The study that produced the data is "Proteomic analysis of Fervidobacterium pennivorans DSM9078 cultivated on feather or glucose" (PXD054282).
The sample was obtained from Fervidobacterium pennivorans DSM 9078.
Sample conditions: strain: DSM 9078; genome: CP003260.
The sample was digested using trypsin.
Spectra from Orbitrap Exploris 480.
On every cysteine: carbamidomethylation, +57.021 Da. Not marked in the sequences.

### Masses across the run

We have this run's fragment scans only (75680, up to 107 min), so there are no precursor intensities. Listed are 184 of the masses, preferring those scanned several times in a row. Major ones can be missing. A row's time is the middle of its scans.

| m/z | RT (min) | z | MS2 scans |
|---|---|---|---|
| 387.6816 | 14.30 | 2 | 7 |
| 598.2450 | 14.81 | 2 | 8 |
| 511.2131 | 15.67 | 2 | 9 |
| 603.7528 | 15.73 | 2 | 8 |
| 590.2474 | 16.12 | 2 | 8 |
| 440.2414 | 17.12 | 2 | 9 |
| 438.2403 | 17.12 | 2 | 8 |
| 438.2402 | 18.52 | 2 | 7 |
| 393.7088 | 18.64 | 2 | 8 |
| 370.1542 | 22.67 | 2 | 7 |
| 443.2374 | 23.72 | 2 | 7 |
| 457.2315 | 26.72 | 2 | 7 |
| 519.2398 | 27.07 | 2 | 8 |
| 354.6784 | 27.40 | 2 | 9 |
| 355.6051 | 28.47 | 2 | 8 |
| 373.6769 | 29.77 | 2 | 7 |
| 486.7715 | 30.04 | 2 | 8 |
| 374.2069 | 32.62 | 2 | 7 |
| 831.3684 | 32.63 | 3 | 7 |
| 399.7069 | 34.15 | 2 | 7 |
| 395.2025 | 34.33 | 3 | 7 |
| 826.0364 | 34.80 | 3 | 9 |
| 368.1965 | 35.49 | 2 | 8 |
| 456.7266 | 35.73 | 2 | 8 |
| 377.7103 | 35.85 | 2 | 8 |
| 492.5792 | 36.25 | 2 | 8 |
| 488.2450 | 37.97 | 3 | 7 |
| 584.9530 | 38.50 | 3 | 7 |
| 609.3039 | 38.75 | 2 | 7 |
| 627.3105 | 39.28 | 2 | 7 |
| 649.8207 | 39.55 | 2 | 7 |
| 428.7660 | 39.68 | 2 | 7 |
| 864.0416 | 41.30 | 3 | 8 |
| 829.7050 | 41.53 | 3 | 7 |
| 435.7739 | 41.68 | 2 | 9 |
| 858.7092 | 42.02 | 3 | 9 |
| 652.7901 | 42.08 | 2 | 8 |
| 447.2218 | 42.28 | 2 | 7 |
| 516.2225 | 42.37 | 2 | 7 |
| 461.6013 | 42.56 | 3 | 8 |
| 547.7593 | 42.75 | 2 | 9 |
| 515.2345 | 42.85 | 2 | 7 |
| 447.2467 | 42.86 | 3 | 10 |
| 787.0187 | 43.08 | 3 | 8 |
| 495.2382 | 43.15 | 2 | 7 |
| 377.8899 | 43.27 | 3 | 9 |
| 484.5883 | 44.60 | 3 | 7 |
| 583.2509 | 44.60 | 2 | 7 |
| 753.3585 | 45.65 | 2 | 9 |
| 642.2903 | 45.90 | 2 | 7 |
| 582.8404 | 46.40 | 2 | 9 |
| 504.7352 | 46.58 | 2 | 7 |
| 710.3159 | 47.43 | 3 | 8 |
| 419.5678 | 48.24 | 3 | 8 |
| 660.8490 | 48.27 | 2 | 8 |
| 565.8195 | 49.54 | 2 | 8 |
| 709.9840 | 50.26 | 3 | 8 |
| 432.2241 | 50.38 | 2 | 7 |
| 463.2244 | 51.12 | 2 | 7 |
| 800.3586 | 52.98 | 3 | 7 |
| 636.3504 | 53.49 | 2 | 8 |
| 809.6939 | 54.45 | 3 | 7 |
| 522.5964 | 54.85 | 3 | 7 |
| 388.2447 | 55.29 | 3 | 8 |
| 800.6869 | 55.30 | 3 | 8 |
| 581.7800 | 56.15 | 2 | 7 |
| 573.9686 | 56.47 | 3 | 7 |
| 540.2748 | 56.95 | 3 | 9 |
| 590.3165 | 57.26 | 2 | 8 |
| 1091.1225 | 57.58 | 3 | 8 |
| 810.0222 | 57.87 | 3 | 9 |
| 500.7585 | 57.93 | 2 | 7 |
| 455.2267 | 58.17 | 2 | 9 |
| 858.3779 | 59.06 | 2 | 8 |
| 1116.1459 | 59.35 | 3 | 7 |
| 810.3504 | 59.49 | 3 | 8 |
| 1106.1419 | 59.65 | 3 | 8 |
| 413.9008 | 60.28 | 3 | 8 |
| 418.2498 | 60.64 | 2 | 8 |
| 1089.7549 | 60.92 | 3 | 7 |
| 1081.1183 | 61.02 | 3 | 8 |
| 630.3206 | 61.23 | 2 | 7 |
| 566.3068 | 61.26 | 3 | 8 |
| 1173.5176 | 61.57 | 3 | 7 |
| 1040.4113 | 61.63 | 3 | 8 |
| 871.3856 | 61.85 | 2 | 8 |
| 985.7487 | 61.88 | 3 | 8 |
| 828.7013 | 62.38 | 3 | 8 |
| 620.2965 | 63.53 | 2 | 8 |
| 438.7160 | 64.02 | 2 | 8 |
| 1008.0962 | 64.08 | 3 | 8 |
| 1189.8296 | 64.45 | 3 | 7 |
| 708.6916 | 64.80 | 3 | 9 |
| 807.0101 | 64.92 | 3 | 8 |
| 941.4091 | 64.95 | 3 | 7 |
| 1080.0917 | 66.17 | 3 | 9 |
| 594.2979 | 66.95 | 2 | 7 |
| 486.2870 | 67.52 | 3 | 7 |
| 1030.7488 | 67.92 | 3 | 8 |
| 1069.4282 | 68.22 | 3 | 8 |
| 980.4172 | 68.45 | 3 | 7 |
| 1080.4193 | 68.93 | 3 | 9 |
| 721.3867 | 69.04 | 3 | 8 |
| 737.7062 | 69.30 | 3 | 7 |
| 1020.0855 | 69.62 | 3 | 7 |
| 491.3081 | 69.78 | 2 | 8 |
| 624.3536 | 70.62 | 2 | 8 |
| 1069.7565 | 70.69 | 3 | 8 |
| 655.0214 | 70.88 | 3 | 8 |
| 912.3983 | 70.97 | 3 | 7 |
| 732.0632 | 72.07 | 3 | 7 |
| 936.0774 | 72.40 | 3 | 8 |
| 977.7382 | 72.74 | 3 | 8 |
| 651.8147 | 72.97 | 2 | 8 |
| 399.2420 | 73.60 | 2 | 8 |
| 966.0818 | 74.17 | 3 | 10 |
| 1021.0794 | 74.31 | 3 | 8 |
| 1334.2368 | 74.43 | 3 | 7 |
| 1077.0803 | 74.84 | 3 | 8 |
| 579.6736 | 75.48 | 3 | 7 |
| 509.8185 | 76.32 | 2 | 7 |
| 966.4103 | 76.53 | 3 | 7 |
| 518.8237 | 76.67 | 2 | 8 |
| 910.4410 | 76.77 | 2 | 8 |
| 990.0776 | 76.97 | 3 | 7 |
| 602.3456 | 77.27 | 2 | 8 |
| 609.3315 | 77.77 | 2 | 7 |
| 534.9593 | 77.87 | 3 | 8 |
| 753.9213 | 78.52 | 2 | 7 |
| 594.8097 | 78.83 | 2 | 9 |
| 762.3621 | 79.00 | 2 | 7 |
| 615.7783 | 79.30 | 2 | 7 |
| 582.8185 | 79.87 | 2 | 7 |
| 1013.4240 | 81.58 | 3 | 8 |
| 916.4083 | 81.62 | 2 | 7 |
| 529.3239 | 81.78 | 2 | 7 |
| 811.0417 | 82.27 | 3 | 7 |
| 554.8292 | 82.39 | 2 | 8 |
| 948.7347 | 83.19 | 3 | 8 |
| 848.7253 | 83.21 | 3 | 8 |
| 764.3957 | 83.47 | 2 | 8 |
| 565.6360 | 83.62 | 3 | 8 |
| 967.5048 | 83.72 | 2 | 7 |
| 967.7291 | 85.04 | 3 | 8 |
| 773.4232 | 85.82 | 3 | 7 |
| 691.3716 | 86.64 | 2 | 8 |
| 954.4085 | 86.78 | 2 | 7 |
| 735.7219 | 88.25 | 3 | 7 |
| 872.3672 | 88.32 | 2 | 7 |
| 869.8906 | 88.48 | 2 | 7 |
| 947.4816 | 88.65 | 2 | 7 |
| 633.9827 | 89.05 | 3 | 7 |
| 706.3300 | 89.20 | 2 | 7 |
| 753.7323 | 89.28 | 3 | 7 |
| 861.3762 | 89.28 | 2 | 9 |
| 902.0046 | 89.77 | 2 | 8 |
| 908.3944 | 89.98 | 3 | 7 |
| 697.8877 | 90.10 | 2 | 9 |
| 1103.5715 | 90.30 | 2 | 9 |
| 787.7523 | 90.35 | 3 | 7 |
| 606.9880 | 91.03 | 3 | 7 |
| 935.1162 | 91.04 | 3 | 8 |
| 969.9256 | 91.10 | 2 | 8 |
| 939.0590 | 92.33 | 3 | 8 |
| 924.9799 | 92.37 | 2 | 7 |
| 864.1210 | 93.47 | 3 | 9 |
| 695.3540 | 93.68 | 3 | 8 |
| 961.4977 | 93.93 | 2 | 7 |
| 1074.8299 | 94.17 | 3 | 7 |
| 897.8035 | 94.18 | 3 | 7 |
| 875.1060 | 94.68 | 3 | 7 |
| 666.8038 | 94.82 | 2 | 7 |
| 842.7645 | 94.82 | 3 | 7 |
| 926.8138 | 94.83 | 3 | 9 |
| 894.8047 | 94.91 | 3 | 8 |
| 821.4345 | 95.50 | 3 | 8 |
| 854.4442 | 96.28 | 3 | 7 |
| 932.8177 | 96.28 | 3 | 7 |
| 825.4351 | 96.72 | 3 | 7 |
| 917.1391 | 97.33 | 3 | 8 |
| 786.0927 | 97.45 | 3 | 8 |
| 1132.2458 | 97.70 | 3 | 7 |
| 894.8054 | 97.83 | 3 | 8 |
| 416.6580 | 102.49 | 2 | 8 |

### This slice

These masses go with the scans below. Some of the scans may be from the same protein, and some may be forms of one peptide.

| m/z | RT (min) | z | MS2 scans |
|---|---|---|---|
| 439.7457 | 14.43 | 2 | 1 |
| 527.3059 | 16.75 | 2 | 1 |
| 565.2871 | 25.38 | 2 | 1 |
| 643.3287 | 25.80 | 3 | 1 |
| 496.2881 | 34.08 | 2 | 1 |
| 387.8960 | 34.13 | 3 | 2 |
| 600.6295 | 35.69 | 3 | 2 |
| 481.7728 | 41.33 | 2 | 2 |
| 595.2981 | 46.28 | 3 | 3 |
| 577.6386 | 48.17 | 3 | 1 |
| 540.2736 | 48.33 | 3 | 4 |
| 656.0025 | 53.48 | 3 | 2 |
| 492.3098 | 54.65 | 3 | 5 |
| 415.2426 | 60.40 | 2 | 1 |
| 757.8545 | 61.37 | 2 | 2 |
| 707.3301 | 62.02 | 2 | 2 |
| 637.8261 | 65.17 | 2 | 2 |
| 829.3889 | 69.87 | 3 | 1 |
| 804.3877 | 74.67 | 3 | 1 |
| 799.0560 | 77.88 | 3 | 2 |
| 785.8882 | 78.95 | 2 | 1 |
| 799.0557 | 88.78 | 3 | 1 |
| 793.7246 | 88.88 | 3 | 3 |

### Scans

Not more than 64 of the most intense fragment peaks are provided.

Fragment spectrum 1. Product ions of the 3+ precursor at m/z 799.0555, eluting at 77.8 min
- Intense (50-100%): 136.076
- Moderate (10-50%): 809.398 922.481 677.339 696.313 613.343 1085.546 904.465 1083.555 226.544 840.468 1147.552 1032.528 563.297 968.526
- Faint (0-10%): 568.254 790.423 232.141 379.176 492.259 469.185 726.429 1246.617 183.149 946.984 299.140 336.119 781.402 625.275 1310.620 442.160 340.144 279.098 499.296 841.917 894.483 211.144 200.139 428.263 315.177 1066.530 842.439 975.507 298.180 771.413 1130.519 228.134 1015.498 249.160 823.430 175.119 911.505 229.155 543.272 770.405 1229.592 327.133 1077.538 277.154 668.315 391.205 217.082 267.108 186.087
Leading candidate: MAHEVGALLYYDGANLNAIM(+15.99)GR [99%]
Fragment assignments: 175.12 [y1], 232.14 [y2], 379.18 [y3], 492.26 [y4], 563.30 [y5], 677.34 [y6], 790.42 [y7], 904.47 [y8], 975.51 [y9], 1032.53 [y10], 1147.55 [y11], 1310.62 [y12], 340.14 [b3], 469.19 [b4], 568.25 [b5], 625.28 [b6], 696.31 [b7], 809.40 [b8], 922.48 [b9], 1085.55 [b10], 543.27 [b10^2+], 315.18 [y3-64], 428.26 [y4-64], 499.30 [y5-64], 613.34 [y6-64], 726.43 [y7-64], 840.47 [y8-64], 911.51 [y9-64], 968.53 [y10-64], 1015.50 [y10-17], 1083.56 [y11-64], 1130.52 [y11-17], 1246.62 [y12-64], 841.92 [y15-17^2+], 668.32 [a7], 781.40 [a8], 894.48 [a9], 186.09 [internal AN], 200.14 [internal NL-28], 228.13 [internal NL], 249.16 [internal LY-28], 267.11 [internal HE], 277.15 [internal LY], 279.10 [internal YD], 299.14 [internal YY-28], 327.13 [internal YY], 336.12 [internal YDG], 442.16 [internal YYD], 136.08 [imm(Y)]

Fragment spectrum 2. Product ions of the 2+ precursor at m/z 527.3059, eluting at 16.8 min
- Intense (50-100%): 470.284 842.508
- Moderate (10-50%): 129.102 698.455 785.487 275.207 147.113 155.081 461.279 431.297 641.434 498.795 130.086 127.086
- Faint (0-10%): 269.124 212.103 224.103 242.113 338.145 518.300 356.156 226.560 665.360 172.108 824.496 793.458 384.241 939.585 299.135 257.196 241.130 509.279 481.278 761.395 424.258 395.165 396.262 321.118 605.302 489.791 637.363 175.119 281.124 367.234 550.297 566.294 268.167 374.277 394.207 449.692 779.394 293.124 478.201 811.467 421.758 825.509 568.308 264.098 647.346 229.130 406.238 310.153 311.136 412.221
Leading candidate: GGPGSGPIGVKK [99%]
Fragment assignments: 147.11 [y1], 275.21 [y2], 374.28 [y3], 431.30 [y4], 641.43 [y6], 698.46 [y7], 785.49 [y8], 842.51 [y9], 421.76 [y9^2+], 470.28 [y10^2+], 498.80 [y11^2+], 212.10 [b3], 269.12 [b4], 356.16 [b5], 129.10 [y1-18], 130.09 [y1-17], 257.20 [y2-18], 384.24 [y8-18^2+], 824.50 [y9-18], 461.28 [y10-18^2+], 489.79 [y11-18^2+], 338.15 [b5-18], 395.17 [b6-18], 605.30 [b8-18], 761.40 [b10-18], 241.13 [a4], 518.30 [precursor-18^2+], 127.09 [internal GP-28], 155.08 [internal GP], 224.10 [internal PGS-18], 242.11 [internal PGS], 268.17 [internal GPI], 299.14 [internal GPGS], 367.23 [internal PIGV]

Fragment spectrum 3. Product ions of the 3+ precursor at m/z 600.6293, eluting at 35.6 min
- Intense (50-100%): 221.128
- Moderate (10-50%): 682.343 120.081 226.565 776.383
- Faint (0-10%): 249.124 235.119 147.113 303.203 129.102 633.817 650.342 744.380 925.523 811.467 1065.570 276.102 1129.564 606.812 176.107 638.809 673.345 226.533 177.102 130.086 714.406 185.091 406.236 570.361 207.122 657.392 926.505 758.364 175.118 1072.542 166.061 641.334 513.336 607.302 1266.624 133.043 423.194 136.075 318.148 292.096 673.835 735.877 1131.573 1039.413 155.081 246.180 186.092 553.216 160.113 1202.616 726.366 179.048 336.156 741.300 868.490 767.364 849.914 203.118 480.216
Leading candidate: TFSTPHGM(+15.99)GGPGSGPIGVK [99%]
Fragment assignments: 147.11 [y1], 246.18 [y2], 303.20 [y3], 513.34 [y5], 570.36 [y6], 657.39 [y7], 714.41 [y8], 811.47 [y9], 406.24 [y9^2+], 868.49 [y10], 1072.54 [y12], 1129.56 [y13], 1266.62 [y14], 633.82 [y14^2+], 682.34 [y15^2+], 776.38 [y17^2+], 849.91 [y18^2+], 249.12 [b2], 336.16 [b3], 129.10 [y1-18], 130.09 [y1-17], 1065.57 [y13-64], 650.34 [y15-64^2+], 673.35 [y15-18^2+], 673.84 [y15-17^2+], 744.38 [y17-64^2+], 318.15 [b3-18], 221.13 [a2], 155.08 [internal GP], 207.12 [internal PH-28], 235.12 [internal PH], 553.22 [internal PHGM(+15.99)GG], 120.08 [imm(F)]

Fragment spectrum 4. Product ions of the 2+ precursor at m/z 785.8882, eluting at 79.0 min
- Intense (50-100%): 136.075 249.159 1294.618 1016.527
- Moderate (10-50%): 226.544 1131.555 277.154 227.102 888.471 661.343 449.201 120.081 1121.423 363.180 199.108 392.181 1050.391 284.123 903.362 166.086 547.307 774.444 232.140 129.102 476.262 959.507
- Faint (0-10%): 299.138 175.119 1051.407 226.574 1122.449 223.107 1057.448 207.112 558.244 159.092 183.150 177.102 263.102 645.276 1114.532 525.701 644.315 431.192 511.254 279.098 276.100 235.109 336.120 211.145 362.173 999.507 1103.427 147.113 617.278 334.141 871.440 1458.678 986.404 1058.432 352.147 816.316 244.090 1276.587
Leading candidate: LYYDGANLNAIMGR [99%]
Fragment assignments: 175.12 [y1], 232.14 [y2], 363.18 [y3], 476.26 [y4], 547.31 [y5], 661.34 [y6], 888.47 [y8], 959.51 [y9], 1016.53 [y10], 1131.56 [y11], 1294.62 [y12], 277.15 [b2], 644.32 [y6-17], 871.44 [y8-17], 999.51 [y10-17], 1114.53 [y11-17], 249.16 [a2], 244.09 [internal DGA], 279.10 [internal YD], 336.12 [internal YDG], 136.08 [imm(Y)]

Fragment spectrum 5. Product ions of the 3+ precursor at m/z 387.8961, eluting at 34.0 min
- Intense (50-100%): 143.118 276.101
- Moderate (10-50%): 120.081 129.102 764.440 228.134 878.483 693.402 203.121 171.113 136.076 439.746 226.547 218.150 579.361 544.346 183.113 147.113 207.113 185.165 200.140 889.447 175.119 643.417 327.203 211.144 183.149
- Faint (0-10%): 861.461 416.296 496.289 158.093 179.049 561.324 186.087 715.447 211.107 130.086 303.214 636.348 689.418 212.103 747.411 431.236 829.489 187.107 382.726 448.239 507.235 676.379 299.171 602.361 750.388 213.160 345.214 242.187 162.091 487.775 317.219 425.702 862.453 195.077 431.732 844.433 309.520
Leading candidate: AVLNANYLRK [99%]
Fragment assignments: 147.11 [y1], 303.21 [y2], 416.30 [y3], 579.36 [y4], 693.40 [y5], 764.44 [y6], 382.73 [y6^2+], 878.48 [y7], 439.75 [y7^2+], 496.29 [y8^2+], 171.11 [b2], 129.10 [y1-18], 130.09 [y1-17], 200.14 [y3-17^2+], 676.38 [y5-17], 747.41 [y6-17], 861.46 [y7-17], 431.24 [y7-17^2+], 487.78 [y8-17^2+], 143.12 [a2], 158.09 [internal NA-28], 185.17 [internal VL-28], 186.09 [internal NA], 213.16 [internal VL], 228.13 [internal LN], 299.17 [internal LNA], 327.20 [internal VLN], 136.08 [imm(Y)]

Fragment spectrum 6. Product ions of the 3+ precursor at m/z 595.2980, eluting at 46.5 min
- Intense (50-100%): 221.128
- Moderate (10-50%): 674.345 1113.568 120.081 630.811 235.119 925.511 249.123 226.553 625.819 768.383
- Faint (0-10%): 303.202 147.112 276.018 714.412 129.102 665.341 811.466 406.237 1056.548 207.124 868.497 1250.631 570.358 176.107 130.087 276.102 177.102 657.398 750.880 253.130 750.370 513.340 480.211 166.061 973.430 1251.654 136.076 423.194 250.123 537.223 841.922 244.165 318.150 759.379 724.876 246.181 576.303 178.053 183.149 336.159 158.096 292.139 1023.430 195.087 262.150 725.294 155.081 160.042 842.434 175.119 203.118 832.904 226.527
Relative to scan 3, this peptide measures about 15.99 Da lighter. The peaks in common include that scan's y3, y5, y6, y7, y8, y9, y9^2+ and y10. Shifted by that mass, divided by the ion's charge: that scan's y12 to 1056.55, y13 to 1113.57, y14 to 1250.63, y14^2+ to 625.82, y15^2+ to 674.35.
Leading candidate: TFSTPHGMGGPGSGPIGVK [99%]
Fragment assignments: 147.11 [y1], 246.18 [y2], 303.20 [y3], 513.34 [y5], 570.36 [y6], 657.40 [y7], 714.41 [y8], 811.47 [y9], 406.24 [y9^2+], 868.50 [y10], 925.51 [y11], 1056.55 [y12], 1113.57 [y13], 1250.63 [y14], 625.82 [y14^2+], 674.35 [y15^2+], 724.88 [y16^2+], 768.38 [y17^2+], 841.92 [y18^2+], 249.12 [b2], 336.16 [b3], 973.43 [b10], 129.10 [y1-18], 130.09 [y1-17], 665.34 [y15-18^2+], 759.38 [y17-18^2+], 832.90 [y18-18^2+], 318.15 [b3-18], 221.13 [a2], 155.08 [internal GP], 195.09 [internal HG], 207.12 [internal PH-28], 235.12 [internal PH], 292.14 [internal PHG], 537.22 [internal PHGMGG], 120.08 [imm(F)]

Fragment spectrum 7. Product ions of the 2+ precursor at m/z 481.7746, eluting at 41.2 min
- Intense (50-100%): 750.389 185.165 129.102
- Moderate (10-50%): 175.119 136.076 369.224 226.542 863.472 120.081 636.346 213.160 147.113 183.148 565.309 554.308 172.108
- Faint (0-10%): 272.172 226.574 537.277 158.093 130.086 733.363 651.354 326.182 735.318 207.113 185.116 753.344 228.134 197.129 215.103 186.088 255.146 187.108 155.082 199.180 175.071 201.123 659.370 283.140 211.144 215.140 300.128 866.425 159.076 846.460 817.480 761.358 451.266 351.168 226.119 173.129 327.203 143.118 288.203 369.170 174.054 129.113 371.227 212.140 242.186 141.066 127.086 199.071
Leading candidate: VLNANYLR [99%]
Fragment assignments: 175.12 [y1], 288.20 [y2], 451.27 [y3], 565.31 [y4], 636.35 [y5], 750.39 [y6], 863.47 [y7], 213.16 [b2], 327.20 [b3], 158.09 [y1-17], 733.36 [y6-17], 185.17 [a2], 186.09 [internal NA], 228.13 [internal LN], 300.13 [internal NAN], 129.11 [imm(R)], 136.08 [imm(Y)]

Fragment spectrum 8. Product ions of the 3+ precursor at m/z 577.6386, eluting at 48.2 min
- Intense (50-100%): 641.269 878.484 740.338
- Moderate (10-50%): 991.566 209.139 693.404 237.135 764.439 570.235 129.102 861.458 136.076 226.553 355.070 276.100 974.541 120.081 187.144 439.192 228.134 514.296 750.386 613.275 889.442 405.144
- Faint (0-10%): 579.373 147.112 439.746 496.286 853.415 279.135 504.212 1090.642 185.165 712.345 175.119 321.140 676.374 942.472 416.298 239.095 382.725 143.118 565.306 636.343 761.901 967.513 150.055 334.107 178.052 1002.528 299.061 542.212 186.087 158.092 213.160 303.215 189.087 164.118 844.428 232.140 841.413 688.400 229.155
Compared with scan 5, the neutral mass is about 569.23 Da heavier. Shared peaks include that scan's y2, y3, y5, y6, y6^2+, y7, y7^2+ and y8^2+. Shifted by that mass: scan 5's b2 to 740.34 (b7 here).
Leading candidate: HVSDMAVLNANYLRK [99%]
Fragment assignments: 147.11 [y1], 303.22 [y2], 416.30 [y3], 693.40 [y5], 764.44 [y6], 382.73 [y6^2+], 878.48 [y7], 439.75 [y7^2+], 991.57 [y8], 496.29 [y8^2+], 1090.64 [y9], 237.14 [b2], 439.19 [b4], 570.24 [b5], 641.27 [b6], 321.14 [b6^2+], 740.34 [b7], 853.42 [b8], 129.10 [y1-18], 676.37 [y5-17], 861.46 [y7-17], 974.54 [y8-17], 209.14 [a2], 613.28 [a6], 712.35 [a7], 158.09 [internal NA-28], 185.17 [internal VL-28], 186.09 [internal NA], 213.16 [internal VL], 228.13 [internal LN], 334.11 [internal SDM], 405.14 [internal SDMA], 136.08 [imm(Y)]

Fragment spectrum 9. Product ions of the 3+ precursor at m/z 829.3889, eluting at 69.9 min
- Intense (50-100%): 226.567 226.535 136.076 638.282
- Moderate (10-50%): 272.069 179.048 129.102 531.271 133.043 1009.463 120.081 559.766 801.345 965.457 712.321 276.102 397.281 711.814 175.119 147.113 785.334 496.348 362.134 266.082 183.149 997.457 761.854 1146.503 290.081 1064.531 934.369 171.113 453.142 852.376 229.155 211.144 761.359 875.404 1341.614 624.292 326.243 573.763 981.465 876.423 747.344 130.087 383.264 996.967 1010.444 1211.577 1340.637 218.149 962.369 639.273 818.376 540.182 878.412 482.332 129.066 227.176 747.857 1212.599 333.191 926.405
Leading candidate: VAYDRICMHEFVIDNEEFAK [99%]
Fragment assignments: 147.11 [y1], 218.15 [y2], 852.38 [y7], 965.46 [y8], 1064.53 [y9], 1211.58 [y10], 1340.64 [y11], 171.11 [b2], 878.41 [b7], 1009.46 [b8], 1146.50 [b9], 573.76 [b9^2+], 638.28 [b10^2+], 711.81 [b11^2+], 761.36 [b12^2+], 875.40 [b14^2+], 996.97 [b16^2+], 129.10 [y1-18], 130.09 [y1-17], 981.47 [a8], 120.08 [imm(F)], 133.04 [imm(C(cam))], 136.08 [imm(Y)], 712.32 [b11^2+ isotope], 761.85 [b12^2+ isotope]

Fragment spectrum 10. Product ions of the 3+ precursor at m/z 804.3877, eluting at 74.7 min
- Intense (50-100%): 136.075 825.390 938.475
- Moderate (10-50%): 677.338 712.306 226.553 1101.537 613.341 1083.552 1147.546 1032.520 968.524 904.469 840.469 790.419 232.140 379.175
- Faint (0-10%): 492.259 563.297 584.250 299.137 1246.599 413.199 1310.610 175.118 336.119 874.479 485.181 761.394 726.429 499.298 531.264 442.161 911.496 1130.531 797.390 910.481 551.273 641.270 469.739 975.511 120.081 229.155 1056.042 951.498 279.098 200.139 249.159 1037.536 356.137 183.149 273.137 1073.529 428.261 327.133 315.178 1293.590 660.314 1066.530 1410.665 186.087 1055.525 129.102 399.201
Relative to scan 1, the neutral mass is about 16.00 Da heavier. Shared peaks include that scan's y5, y6, y7, y8, y9, y10, y11 and y12. Moved by the same mass: that scan's b3 to 356.14, b4 to 485.18, b5 to 584.25, b6 to 641.27, b7 to 712.31.
Leading candidate: M(+15.99)AHEVGALLYYDGANLNAIM(+15.99)GR [99%]
Fragment assignments: 175.12 [y1], 232.14 [y2], 379.18 [y3], 492.26 [y4], 563.30 [y5], 677.34 [y6], 790.42 [y7], 904.47 [y8], 975.51 [y9], 1032.52 [y10], 1147.55 [y11], 1310.61 [y12], 356.14 [b3], 485.18 [b4], 584.25 [b5], 641.27 [b6], 712.31 [b7], 825.39 [b8], 413.20 [b8^2+], 938.48 [b9], 469.74 [b9^2+], 1101.54 [b10], 551.27 [b10^2+], 315.18 [y3-64], 428.26 [y4-64], 499.30 [y5-64], 613.34 [y6-64], 660.31 [y6-17], 726.43 [y7-64], 840.47 [y8-64], 968.52 [y10-64], 1083.55 [y11-64], 1130.53 [y11-17], 1293.59 [y12-17], 761.39 [b8-64], 874.48 [b9-64], 1037.54 [b10-64], 1246.60 [b11-18], 910.48 [a9], 186.09 [internal AN], 279.10 [internal YD], 299.14 [internal YY-28], 327.13 [internal YY], 336.12 [internal YDG], 442.16 [internal YYD], 136.08 [imm(Y)]

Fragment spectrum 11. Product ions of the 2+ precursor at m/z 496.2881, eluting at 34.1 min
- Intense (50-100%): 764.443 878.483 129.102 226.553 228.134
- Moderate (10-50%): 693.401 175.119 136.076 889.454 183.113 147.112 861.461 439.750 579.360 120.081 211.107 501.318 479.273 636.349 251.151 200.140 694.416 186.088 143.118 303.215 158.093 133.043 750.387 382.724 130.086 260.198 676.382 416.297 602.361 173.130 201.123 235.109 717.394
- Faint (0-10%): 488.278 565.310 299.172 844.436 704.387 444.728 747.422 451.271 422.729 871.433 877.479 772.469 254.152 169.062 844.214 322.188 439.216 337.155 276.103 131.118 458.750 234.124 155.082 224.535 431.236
Against scan 5, this peptide measures about 170.10 Da lighter. The peaks in common include scan 5's y2, y3, y4, y5, y6, y6^2+, y7 and y7^2+.
Leading candidate: LNANYLRK [99%]
Fragment assignments: 147.11 [y1], 303.22 [y2], 416.30 [y3], 579.36 [y4], 693.40 [y5], 764.44 [y6], 382.72 [y6^2+], 878.48 [y7], 439.75 [y7^2+], 228.13 [b2], 299.17 [b3], 129.10 [y1-18], 130.09 [y1-17], 676.38 [y5-17], 747.42 [y6-17], 861.46 [y7-17], 431.24 [y7-17^2+], 211.11 [b2-17], 200.14 [a2], 158.09 [internal NA-28], 186.09 [internal NA], 136.08 [imm(Y)]

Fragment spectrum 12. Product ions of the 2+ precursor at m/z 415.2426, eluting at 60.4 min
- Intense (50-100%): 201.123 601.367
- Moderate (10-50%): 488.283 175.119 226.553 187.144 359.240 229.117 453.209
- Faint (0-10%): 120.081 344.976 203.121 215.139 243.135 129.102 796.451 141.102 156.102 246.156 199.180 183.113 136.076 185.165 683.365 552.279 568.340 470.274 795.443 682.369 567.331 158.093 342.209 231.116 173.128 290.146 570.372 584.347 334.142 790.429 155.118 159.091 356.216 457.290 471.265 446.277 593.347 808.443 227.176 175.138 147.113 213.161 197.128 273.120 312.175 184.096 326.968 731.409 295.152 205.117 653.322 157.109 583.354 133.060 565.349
Leading candidate: DILEIAR [85%]
Fragment assignments: 175.12 [y1], 246.16 [y2], 359.24 [y3], 488.28 [y4], 601.37 [y5], 229.12 [b2], 157.11 [y1-18], 158.09 [y1-17], 470.27 [y4-18], 583.35 [y5-18], 201.12 [a2], 199.18 [internal IL-28], 215.14 [internal LE-28], 227.18 [internal IL], 243.14 [internal LE], 356.22 [internal ILE]

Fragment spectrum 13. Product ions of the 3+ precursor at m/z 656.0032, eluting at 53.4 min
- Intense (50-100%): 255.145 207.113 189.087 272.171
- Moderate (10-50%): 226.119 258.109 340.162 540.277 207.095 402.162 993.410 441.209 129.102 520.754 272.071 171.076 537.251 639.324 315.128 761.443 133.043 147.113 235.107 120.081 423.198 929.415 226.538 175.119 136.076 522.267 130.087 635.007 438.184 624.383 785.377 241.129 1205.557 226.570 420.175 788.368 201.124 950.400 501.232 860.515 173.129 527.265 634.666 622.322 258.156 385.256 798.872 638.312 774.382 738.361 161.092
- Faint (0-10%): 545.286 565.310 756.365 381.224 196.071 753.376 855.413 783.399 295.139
Leading candidate: TRPGDM(+15.99)GFDIVHLNLHK [99%]
Fragment assignments: 147.11 [y1], 624.38 [y5], 761.44 [y6], 381.22 [y6^2+], 860.52 [y7], 622.32 [y16^3+], 258.16 [b2], 993.41 [b9], 1205.56 [b11], 785.38 [b14^2+], 129.10 [y1-18], 130.09 [y1-17], 241.13 [b2-17], 929.42 [b9-64], 634.67 [precursor-64^3+], 120.08 [imm(F)], 635.01 [precursor-64^3+ isotope]

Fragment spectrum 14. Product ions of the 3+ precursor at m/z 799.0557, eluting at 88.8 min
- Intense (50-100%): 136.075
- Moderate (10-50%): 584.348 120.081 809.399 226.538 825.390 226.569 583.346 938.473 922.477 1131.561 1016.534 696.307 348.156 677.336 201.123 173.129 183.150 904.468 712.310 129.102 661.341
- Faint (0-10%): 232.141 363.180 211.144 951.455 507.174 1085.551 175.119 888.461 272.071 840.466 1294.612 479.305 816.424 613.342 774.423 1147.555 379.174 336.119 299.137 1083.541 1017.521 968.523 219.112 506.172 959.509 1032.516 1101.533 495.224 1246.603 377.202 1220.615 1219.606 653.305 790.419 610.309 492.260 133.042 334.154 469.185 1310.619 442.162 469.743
Same precursor as scan 1, but 11 min later. Shared peaks include scan 1's y3, y4, y6, y7, y8, y10, y11 and y12.
Leading candidate: MAHEVGALLYYDGANLNAIM(+15.99)GR [55%]; else M(+15.99)AHEVGALLYYDGANLNAIMGR [40%]
Fragment assignments (top candidate): 175.12 [y1], 232.14 [y2], 379.17 [y3], 492.26 [y4], 677.34 [y6], 790.42 [y7], 904.47 [y8], 1032.52 [y10], 1147.56 [y11], 1310.62 [y12], 469.19 [b4], 696.31 [b7], 809.40 [b8], 922.48 [b9], 1085.55 [b10], 613.34 [y6-64], 840.47 [y8-64], 968.52 [y10-64], 336.12 [internal YDG], 442.16 [internal YYD], 136.08 [imm(Y)]

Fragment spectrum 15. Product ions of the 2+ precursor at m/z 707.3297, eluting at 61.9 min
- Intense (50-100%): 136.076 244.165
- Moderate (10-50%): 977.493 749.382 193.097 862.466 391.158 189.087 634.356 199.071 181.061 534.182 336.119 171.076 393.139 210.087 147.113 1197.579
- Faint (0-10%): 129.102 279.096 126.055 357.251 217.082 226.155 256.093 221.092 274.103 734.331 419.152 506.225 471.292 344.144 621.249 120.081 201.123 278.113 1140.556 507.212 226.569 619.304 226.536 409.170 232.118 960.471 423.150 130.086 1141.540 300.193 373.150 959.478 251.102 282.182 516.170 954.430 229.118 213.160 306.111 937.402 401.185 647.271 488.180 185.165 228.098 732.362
Leading candidate: ESGYDLDYNLPK [99%]
Fragment assignments: 147.11 [y1], 244.17 [y2], 357.25 [y3], 471.29 [y4], 634.36 [y5], 749.38 [y6], 862.47 [y7], 977.49 [y8], 1140.56 [y9], 1197.58 [y10], 217.08 [b2], 274.10 [b3], 129.10 [y1-18], 130.09 [y1-17], 226.16 [y2-18], 732.36 [y6-17], 959.48 [y8-18], 960.47 [y8-17], 199.07 [b2-18], 256.09 [b3-18], 419.15 [b4-18], 534.18 [b5-18], 647.27 [b6-18], 189.09 [a2], 193.10 [internal GY-28], 201.12 [internal DL-28], 221.09 [internal GY], 229.12 [internal DL], 251.10 [internal YD-28], 278.11 [internal YN], 279.10 [internal YD], 336.12 [internal GYD], 344.14 [internal DLD], 393.14 [internal DYN], 423.15 [internal SGYD], 506.23 [internal LDYN], 507.21 [internal YDLD], 136.08 [imm(Y)]

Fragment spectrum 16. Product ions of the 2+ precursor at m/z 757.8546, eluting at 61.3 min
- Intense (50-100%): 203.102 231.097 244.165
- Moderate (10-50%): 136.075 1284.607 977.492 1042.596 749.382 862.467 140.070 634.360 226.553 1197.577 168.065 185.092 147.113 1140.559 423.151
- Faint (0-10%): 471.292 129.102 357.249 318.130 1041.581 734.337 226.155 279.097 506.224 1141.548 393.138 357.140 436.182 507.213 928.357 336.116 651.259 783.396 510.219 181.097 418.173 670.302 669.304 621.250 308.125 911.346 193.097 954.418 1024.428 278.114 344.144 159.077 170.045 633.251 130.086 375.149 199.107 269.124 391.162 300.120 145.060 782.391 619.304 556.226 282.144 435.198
Compared with scan 15, the neutral mass is about 101.05 Da heavier. Recurring here: that scan's y3, y4, y5, y6, y7, y8, y9 and y10. Shifted by that mass: that scan's b2 to 318.13 (b3 here), b3 to 375.15 (b4 here).
Leading candidate: TESGYDLDYNLPK [99%]
Fragment assignments: 147.11 [y1], 244.17 [y2], 357.25 [y3], 471.29 [y4], 634.36 [y5], 749.38 [y6], 862.47 [y7], 977.49 [y8], 1140.56 [y9], 1197.58 [y10], 1284.61 [y11], 231.10 [b2], 318.13 [b3], 375.15 [b4], 129.10 [y1-18], 130.09 [y1-17], 226.16 [y2-18], 300.12 [b3-18], 357.14 [b4-18], 203.10 [a2], 145.06 [internal SG], 278.11 [internal YN], 279.10 [internal YD], 308.13 [internal SGY], 336.12 [internal GYD], 344.14 [internal DLD], 393.14 [internal DYN], 423.15 [internal SGYD], 506.22 [internal LDYN], 136.08 [imm(Y)]

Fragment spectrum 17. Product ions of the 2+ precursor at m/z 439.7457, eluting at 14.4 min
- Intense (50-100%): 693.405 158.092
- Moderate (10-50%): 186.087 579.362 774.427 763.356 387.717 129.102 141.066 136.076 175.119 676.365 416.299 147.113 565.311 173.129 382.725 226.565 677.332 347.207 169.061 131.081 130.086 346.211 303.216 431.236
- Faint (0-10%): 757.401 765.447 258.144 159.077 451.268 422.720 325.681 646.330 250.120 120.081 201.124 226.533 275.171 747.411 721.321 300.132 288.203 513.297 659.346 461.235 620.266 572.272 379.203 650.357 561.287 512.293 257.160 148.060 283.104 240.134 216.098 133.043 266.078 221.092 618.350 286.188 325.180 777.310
Compared with scan 11, the neutral mass is about 113.08 Da lighter. Shared peaks include scan 11's y1, y2, y3, y4, y5 and y6^2+. Shifted by that mass: scan 11's b3 to 186.09 (b2 here).
Leading candidate: NANYLRK [99%]
Fragment assignments: 147.11 [y1], 303.22 [y2], 416.30 [y3], 579.36 [y4], 693.41 [y5], 347.21 [y5^2+], 382.73 [y6^2+], 186.09 [b2], 300.13 [b3], 129.10 [y1-18], 130.09 [y1-17], 286.19 [y2-17], 747.41 [y6-17], 169.06 [b2-17], 283.10 [b3-17], 158.09 [a2], 431.24 [precursor-17^2+], 136.08 [imm(Y)]

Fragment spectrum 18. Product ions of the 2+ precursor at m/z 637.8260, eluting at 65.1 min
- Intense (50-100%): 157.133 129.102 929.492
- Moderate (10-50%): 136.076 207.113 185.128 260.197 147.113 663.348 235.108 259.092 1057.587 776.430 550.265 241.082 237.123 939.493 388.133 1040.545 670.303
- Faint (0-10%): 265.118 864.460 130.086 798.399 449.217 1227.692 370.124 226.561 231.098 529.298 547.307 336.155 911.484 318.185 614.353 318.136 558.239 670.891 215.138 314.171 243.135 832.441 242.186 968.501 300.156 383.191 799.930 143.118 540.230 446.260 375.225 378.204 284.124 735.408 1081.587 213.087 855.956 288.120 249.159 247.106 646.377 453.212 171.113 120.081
Leading candidate: AYTYILTMGNK [99%]
Fragment assignments: 147.11 [y1], 449.22 [y4], 550.27 [y5], 663.35 [y6], 776.43 [y7], 939.49 [y8], 1040.55 [y9], 235.11 [b2], 336.16 [b3], 129.10 [y1-18], 130.09 [y1-17], 207.11 [a2], 378.20 [internal TYI], 136.08 [imm(Y)]
Likely interfering peptide: AIEEEIGIKPGEVTADLK/3 at m/z 638.01, with 185.13 [b2], 260.20 [y2], 314.17 [b3], 375.23 [y3], 446.26 [y4], 547.31 [y5], 646.38 [y6], 832.44 [y8], 929.49 [y9], 1057.59 [y10], 1227.69 [y12]

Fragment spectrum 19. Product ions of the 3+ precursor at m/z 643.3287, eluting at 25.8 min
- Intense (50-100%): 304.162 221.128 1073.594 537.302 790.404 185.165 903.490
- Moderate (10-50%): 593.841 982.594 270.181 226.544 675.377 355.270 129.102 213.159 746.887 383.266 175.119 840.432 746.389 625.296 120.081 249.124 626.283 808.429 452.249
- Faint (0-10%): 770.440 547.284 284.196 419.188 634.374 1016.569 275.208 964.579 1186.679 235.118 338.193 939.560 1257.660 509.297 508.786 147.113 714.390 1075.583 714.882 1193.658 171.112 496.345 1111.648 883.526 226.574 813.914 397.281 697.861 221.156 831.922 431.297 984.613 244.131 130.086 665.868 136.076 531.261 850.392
Relative to scan 3, this peptide measures about 128.10 Da heavier. The peaks in common include scan 3's b2 and y1. Moved by the same mass, divided by the ion's charge: that scan's y3 to 431.30 (y4 here), y9 to 939.56 (y10 here), y13 to 1257.66 (y14 here), y14^2+ to 697.86 (y15^2+ here), y15^2+ to 746.39 (y16^2+ here).
Leading candidate: TFSTPHGM(+15.99)GGPGSGPIGVKK [90%]
Fragment assignments: 147.11 [y1], 275.21 [y2], 431.30 [y4], 939.56 [y10], 1257.66 [y14], 697.86 [y15^2+], 746.39 [y16^2+], 840.43 [y18^2+], 249.12 [b2], 129.10 [y1-18], 130.09 [y1-17], 1193.66 [y14-64], 665.87 [y15-64^2+], 714.39 [y16-64^2+], 808.43 [y18-64^2+], 831.92 [y18-17^2+], 419.19 [b4-18], 221.13 [a2], 120.08 [imm(F)], 746.89 [y16^2+ isotope]

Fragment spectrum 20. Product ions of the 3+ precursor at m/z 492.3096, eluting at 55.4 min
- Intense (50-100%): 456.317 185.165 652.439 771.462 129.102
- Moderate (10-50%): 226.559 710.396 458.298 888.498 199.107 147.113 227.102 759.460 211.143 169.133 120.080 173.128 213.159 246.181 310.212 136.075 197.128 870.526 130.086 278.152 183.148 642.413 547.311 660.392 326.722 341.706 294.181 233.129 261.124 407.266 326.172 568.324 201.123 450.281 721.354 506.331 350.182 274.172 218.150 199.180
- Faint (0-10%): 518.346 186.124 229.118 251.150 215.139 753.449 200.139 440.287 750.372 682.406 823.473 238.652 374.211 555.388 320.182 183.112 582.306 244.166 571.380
Leading candidate: KHLAPYLPVPIVK [99%]
Fragment assignments: 147.11 [y1], 246.18 [y2], 456.32 [y4], 555.39 [y5], 652.44 [y6], 326.72 [y6^2+], 450.28 [b4], 274.17 [b5^2+], 710.40 [b6], 823.47 [b7], 129.10 [y1-18], 130.09 [y1-17], 682.41 [a6], 294.18 [internal PVP], 310.21 [internal LPV], 407.27 [internal LPVP], 506.33 [internal PVPIV], 136.08 [imm(Y)]

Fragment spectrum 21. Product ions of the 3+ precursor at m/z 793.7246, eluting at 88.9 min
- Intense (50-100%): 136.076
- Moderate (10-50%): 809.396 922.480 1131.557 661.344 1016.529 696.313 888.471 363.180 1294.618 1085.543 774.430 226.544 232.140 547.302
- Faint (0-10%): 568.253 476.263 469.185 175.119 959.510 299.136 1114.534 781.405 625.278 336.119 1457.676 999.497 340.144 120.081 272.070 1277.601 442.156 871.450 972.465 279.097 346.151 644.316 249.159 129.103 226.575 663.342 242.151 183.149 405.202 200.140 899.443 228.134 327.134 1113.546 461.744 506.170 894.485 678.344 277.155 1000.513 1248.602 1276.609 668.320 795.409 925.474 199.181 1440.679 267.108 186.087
Against scan 1, the neutral mass is about 15.99 Da lighter. The peaks in common include scan 1's b5, b6, b7, b8, b9, b10, y1 and y2. Moved by the same mass: that scan's y3 to 363.18, y4 to 476.26, y5 to 547.30, y6 to 661.34, y7 to 774.43.
Leading candidate: MAHEVGALLYYDGANLNAIMGR [99%]
Fragment assignments: 175.12 [y1], 232.14 [y2], 363.18 [y3], 476.26 [y4], 547.30 [y5], 661.34 [y6], 774.43 [y7], 888.47 [y8], 959.51 [y9], 1016.53 [y10], 1131.56 [y11], 1294.62 [y12], 1457.68 [y13], 340.14 [b3], 469.19 [b4], 568.25 [b5], 625.28 [b6], 696.31 [b7], 809.40 [b8], 405.20 [b8^2+], 922.48 [b9], 461.74 [b9^2+], 1085.54 [b10], 1248.60 [b11], 346.15 [y3-17], 644.32 [y6-17], 871.45 [y8-17], 999.50 [y10-17], 1113.55 [y11-18], 1114.53 [y11-17], 1276.61 [y12-18], 1277.60 [y12-17], 668.32 [a7], 781.41 [a8], 894.49 [a9], 186.09 [internal AN], 200.14 [internal NL-28], 228.13 [internal NL], 242.15 [internal GAL], 249.16 [internal LY-28], 267.11 [internal HE], 277.16 [internal LY], 279.10 [internal YD], 299.14 [internal YY-28], 327.13 [internal YY], 336.12 [internal YDG], 136.08 [imm(Y)]

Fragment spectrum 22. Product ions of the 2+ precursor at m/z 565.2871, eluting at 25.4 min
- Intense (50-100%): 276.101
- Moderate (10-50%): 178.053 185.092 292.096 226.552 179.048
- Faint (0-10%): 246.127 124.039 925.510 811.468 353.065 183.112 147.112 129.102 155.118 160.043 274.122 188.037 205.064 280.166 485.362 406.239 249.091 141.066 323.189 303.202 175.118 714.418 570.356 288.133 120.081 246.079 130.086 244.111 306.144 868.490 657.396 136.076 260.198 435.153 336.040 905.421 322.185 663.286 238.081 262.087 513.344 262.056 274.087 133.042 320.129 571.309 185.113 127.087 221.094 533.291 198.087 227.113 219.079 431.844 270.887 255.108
Relative to scan 3, this peptide measures about 670.31 Da lighter. Shared peaks include that scan's y3, y5, y6, y7, y8, y9, y9^2+ and y10.
Leading candidate: GM(+15.99)GGPGSGPIGVK [90%]
Fragment assignments: 147.11 [y1], 303.20 [y3], 513.34 [y5], 570.36 [y6], 657.40 [y7], 714.42 [y8], 811.47 [y9], 406.24 [y9^2+], 868.49 [y10], 925.51 [y11], 205.06 [b2], 262.09 [b3], 129.10 [y1-18], 130.09 [y1-17], 141.07 [b2-64], 198.09 [b3-64], 255.11 [b4-64], 533.29 [precursor-64^2+]

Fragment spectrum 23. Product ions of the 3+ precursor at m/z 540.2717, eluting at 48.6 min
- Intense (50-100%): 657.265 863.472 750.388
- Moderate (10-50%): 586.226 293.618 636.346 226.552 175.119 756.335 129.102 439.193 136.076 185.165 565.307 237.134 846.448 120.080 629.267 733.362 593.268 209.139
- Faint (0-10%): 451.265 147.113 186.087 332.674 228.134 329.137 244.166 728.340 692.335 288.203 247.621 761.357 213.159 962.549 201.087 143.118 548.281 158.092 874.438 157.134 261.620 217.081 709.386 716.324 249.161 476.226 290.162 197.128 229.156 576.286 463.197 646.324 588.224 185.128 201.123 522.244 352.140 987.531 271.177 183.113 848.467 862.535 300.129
Compared with scan 7, this peptide measures about 656.26 Da heavier. Recurring here: scan 7's y1, y2, y3, y4, y5, y6 and y7.
Leading candidate: HVSDM(+15.99)AVLNANYLR [99%]
Fragment assignments: 175.12 [y1], 288.20 [y2], 451.27 [y3], 565.31 [y4], 636.35 [y5], 750.39 [y6], 863.47 [y7], 962.55 [y8], 237.13 [b2], 439.19 [b4], 586.23 [b5], 293.62 [b5^2+], 657.27 [b6], 329.14 [b6^2+], 756.34 [b7], 158.09 [y1-17], 271.18 [y2-17], 548.28 [y4-17], 733.36 [y6-17], 846.45 [y7-17], 593.27 [b6-64], 692.34 [b7-64], 209.14 [a2], 629.27 [a6], 728.34 [a7], 185.17 [internal VL-28], 186.09 [internal NA], 213.16 [internal VL], 228.13 [internal LN], 300.13 [internal NAN], 136.08 [imm(Y)]

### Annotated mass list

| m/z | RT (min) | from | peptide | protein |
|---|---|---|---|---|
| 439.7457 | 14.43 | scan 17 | NANYLRK | gcvPB |
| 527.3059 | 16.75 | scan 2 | GGPGSGPIGVKK | gcvPB |
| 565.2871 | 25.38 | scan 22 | GM(+15.99)GGPGSGPIGVK | gcvPB |
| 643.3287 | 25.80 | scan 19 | TFSTPHGM(+15.99)GGPGSGPIGVKK | gcvPB |
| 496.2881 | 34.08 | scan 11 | LNANYLRK | gcvPB |
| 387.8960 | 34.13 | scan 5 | AVLNANYLRK | gcvPB |
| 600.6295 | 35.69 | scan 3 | TFSTPHGM(+15.99)GGPGSGPIGVK | gcvPB |
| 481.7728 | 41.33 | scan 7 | VLNANYLR | gcvPB |
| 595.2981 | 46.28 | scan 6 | TFSTPHGMGGPGSGPIGVK | gcvPB |
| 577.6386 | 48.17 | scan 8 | HVSDMAVLNANYLRK | gcvPB |
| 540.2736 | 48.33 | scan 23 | HVSDM(+15.99)AVLNANYLR | gcvPB |
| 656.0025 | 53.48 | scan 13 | TRPGDM(+15.99)GFDIVHLNLHK | gcvPB |
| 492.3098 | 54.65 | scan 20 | KHLAPYLPVPIVK | gcvPB |
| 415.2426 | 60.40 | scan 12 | DILEIAR | gcvPB |
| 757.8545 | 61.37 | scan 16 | TESGYDLDYNLPK | gcvPB |
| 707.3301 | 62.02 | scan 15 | ESGYDLDYNLPK | gcvPB |
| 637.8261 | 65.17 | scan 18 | AYTYILTMGNK | gcvPB |
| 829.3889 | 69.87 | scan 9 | VAYDRICMHEFVIDNEEFAK | gcvPB |
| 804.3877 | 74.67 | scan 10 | M(+15.99)AHEVGALLYYDGANLNAIM(+15.99)GR | gcvPB |
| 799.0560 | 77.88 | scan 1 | MAHEVGALLYYDGANLNAIM(+15.99)GR | gcvPB |
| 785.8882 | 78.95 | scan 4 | LYYDGANLNAIMGR | gcvPB |
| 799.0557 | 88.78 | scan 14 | MAHEVGALLYYDGANLNAIM(+15.99)GR (site uncertain) | gcvPB |
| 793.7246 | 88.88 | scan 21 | MAHEVGALLYYDGANLNAIMGR | gcvPB |

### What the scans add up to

- Scans 1, 2, 3, 4, 5, 6, 7, 8, 9, 10, 11, 12, 13, 14, 15, 16, 17, 18, 19, 20, 21, 22 and 23: 19 peptides of Probable glycine dehydrogenase (decarboxylating) subunit 2 (gcvPB, H9UCE6). These scans cover residues 219-296, 298-310, 328-338, 342-356 and 364-383 of its 477 residues.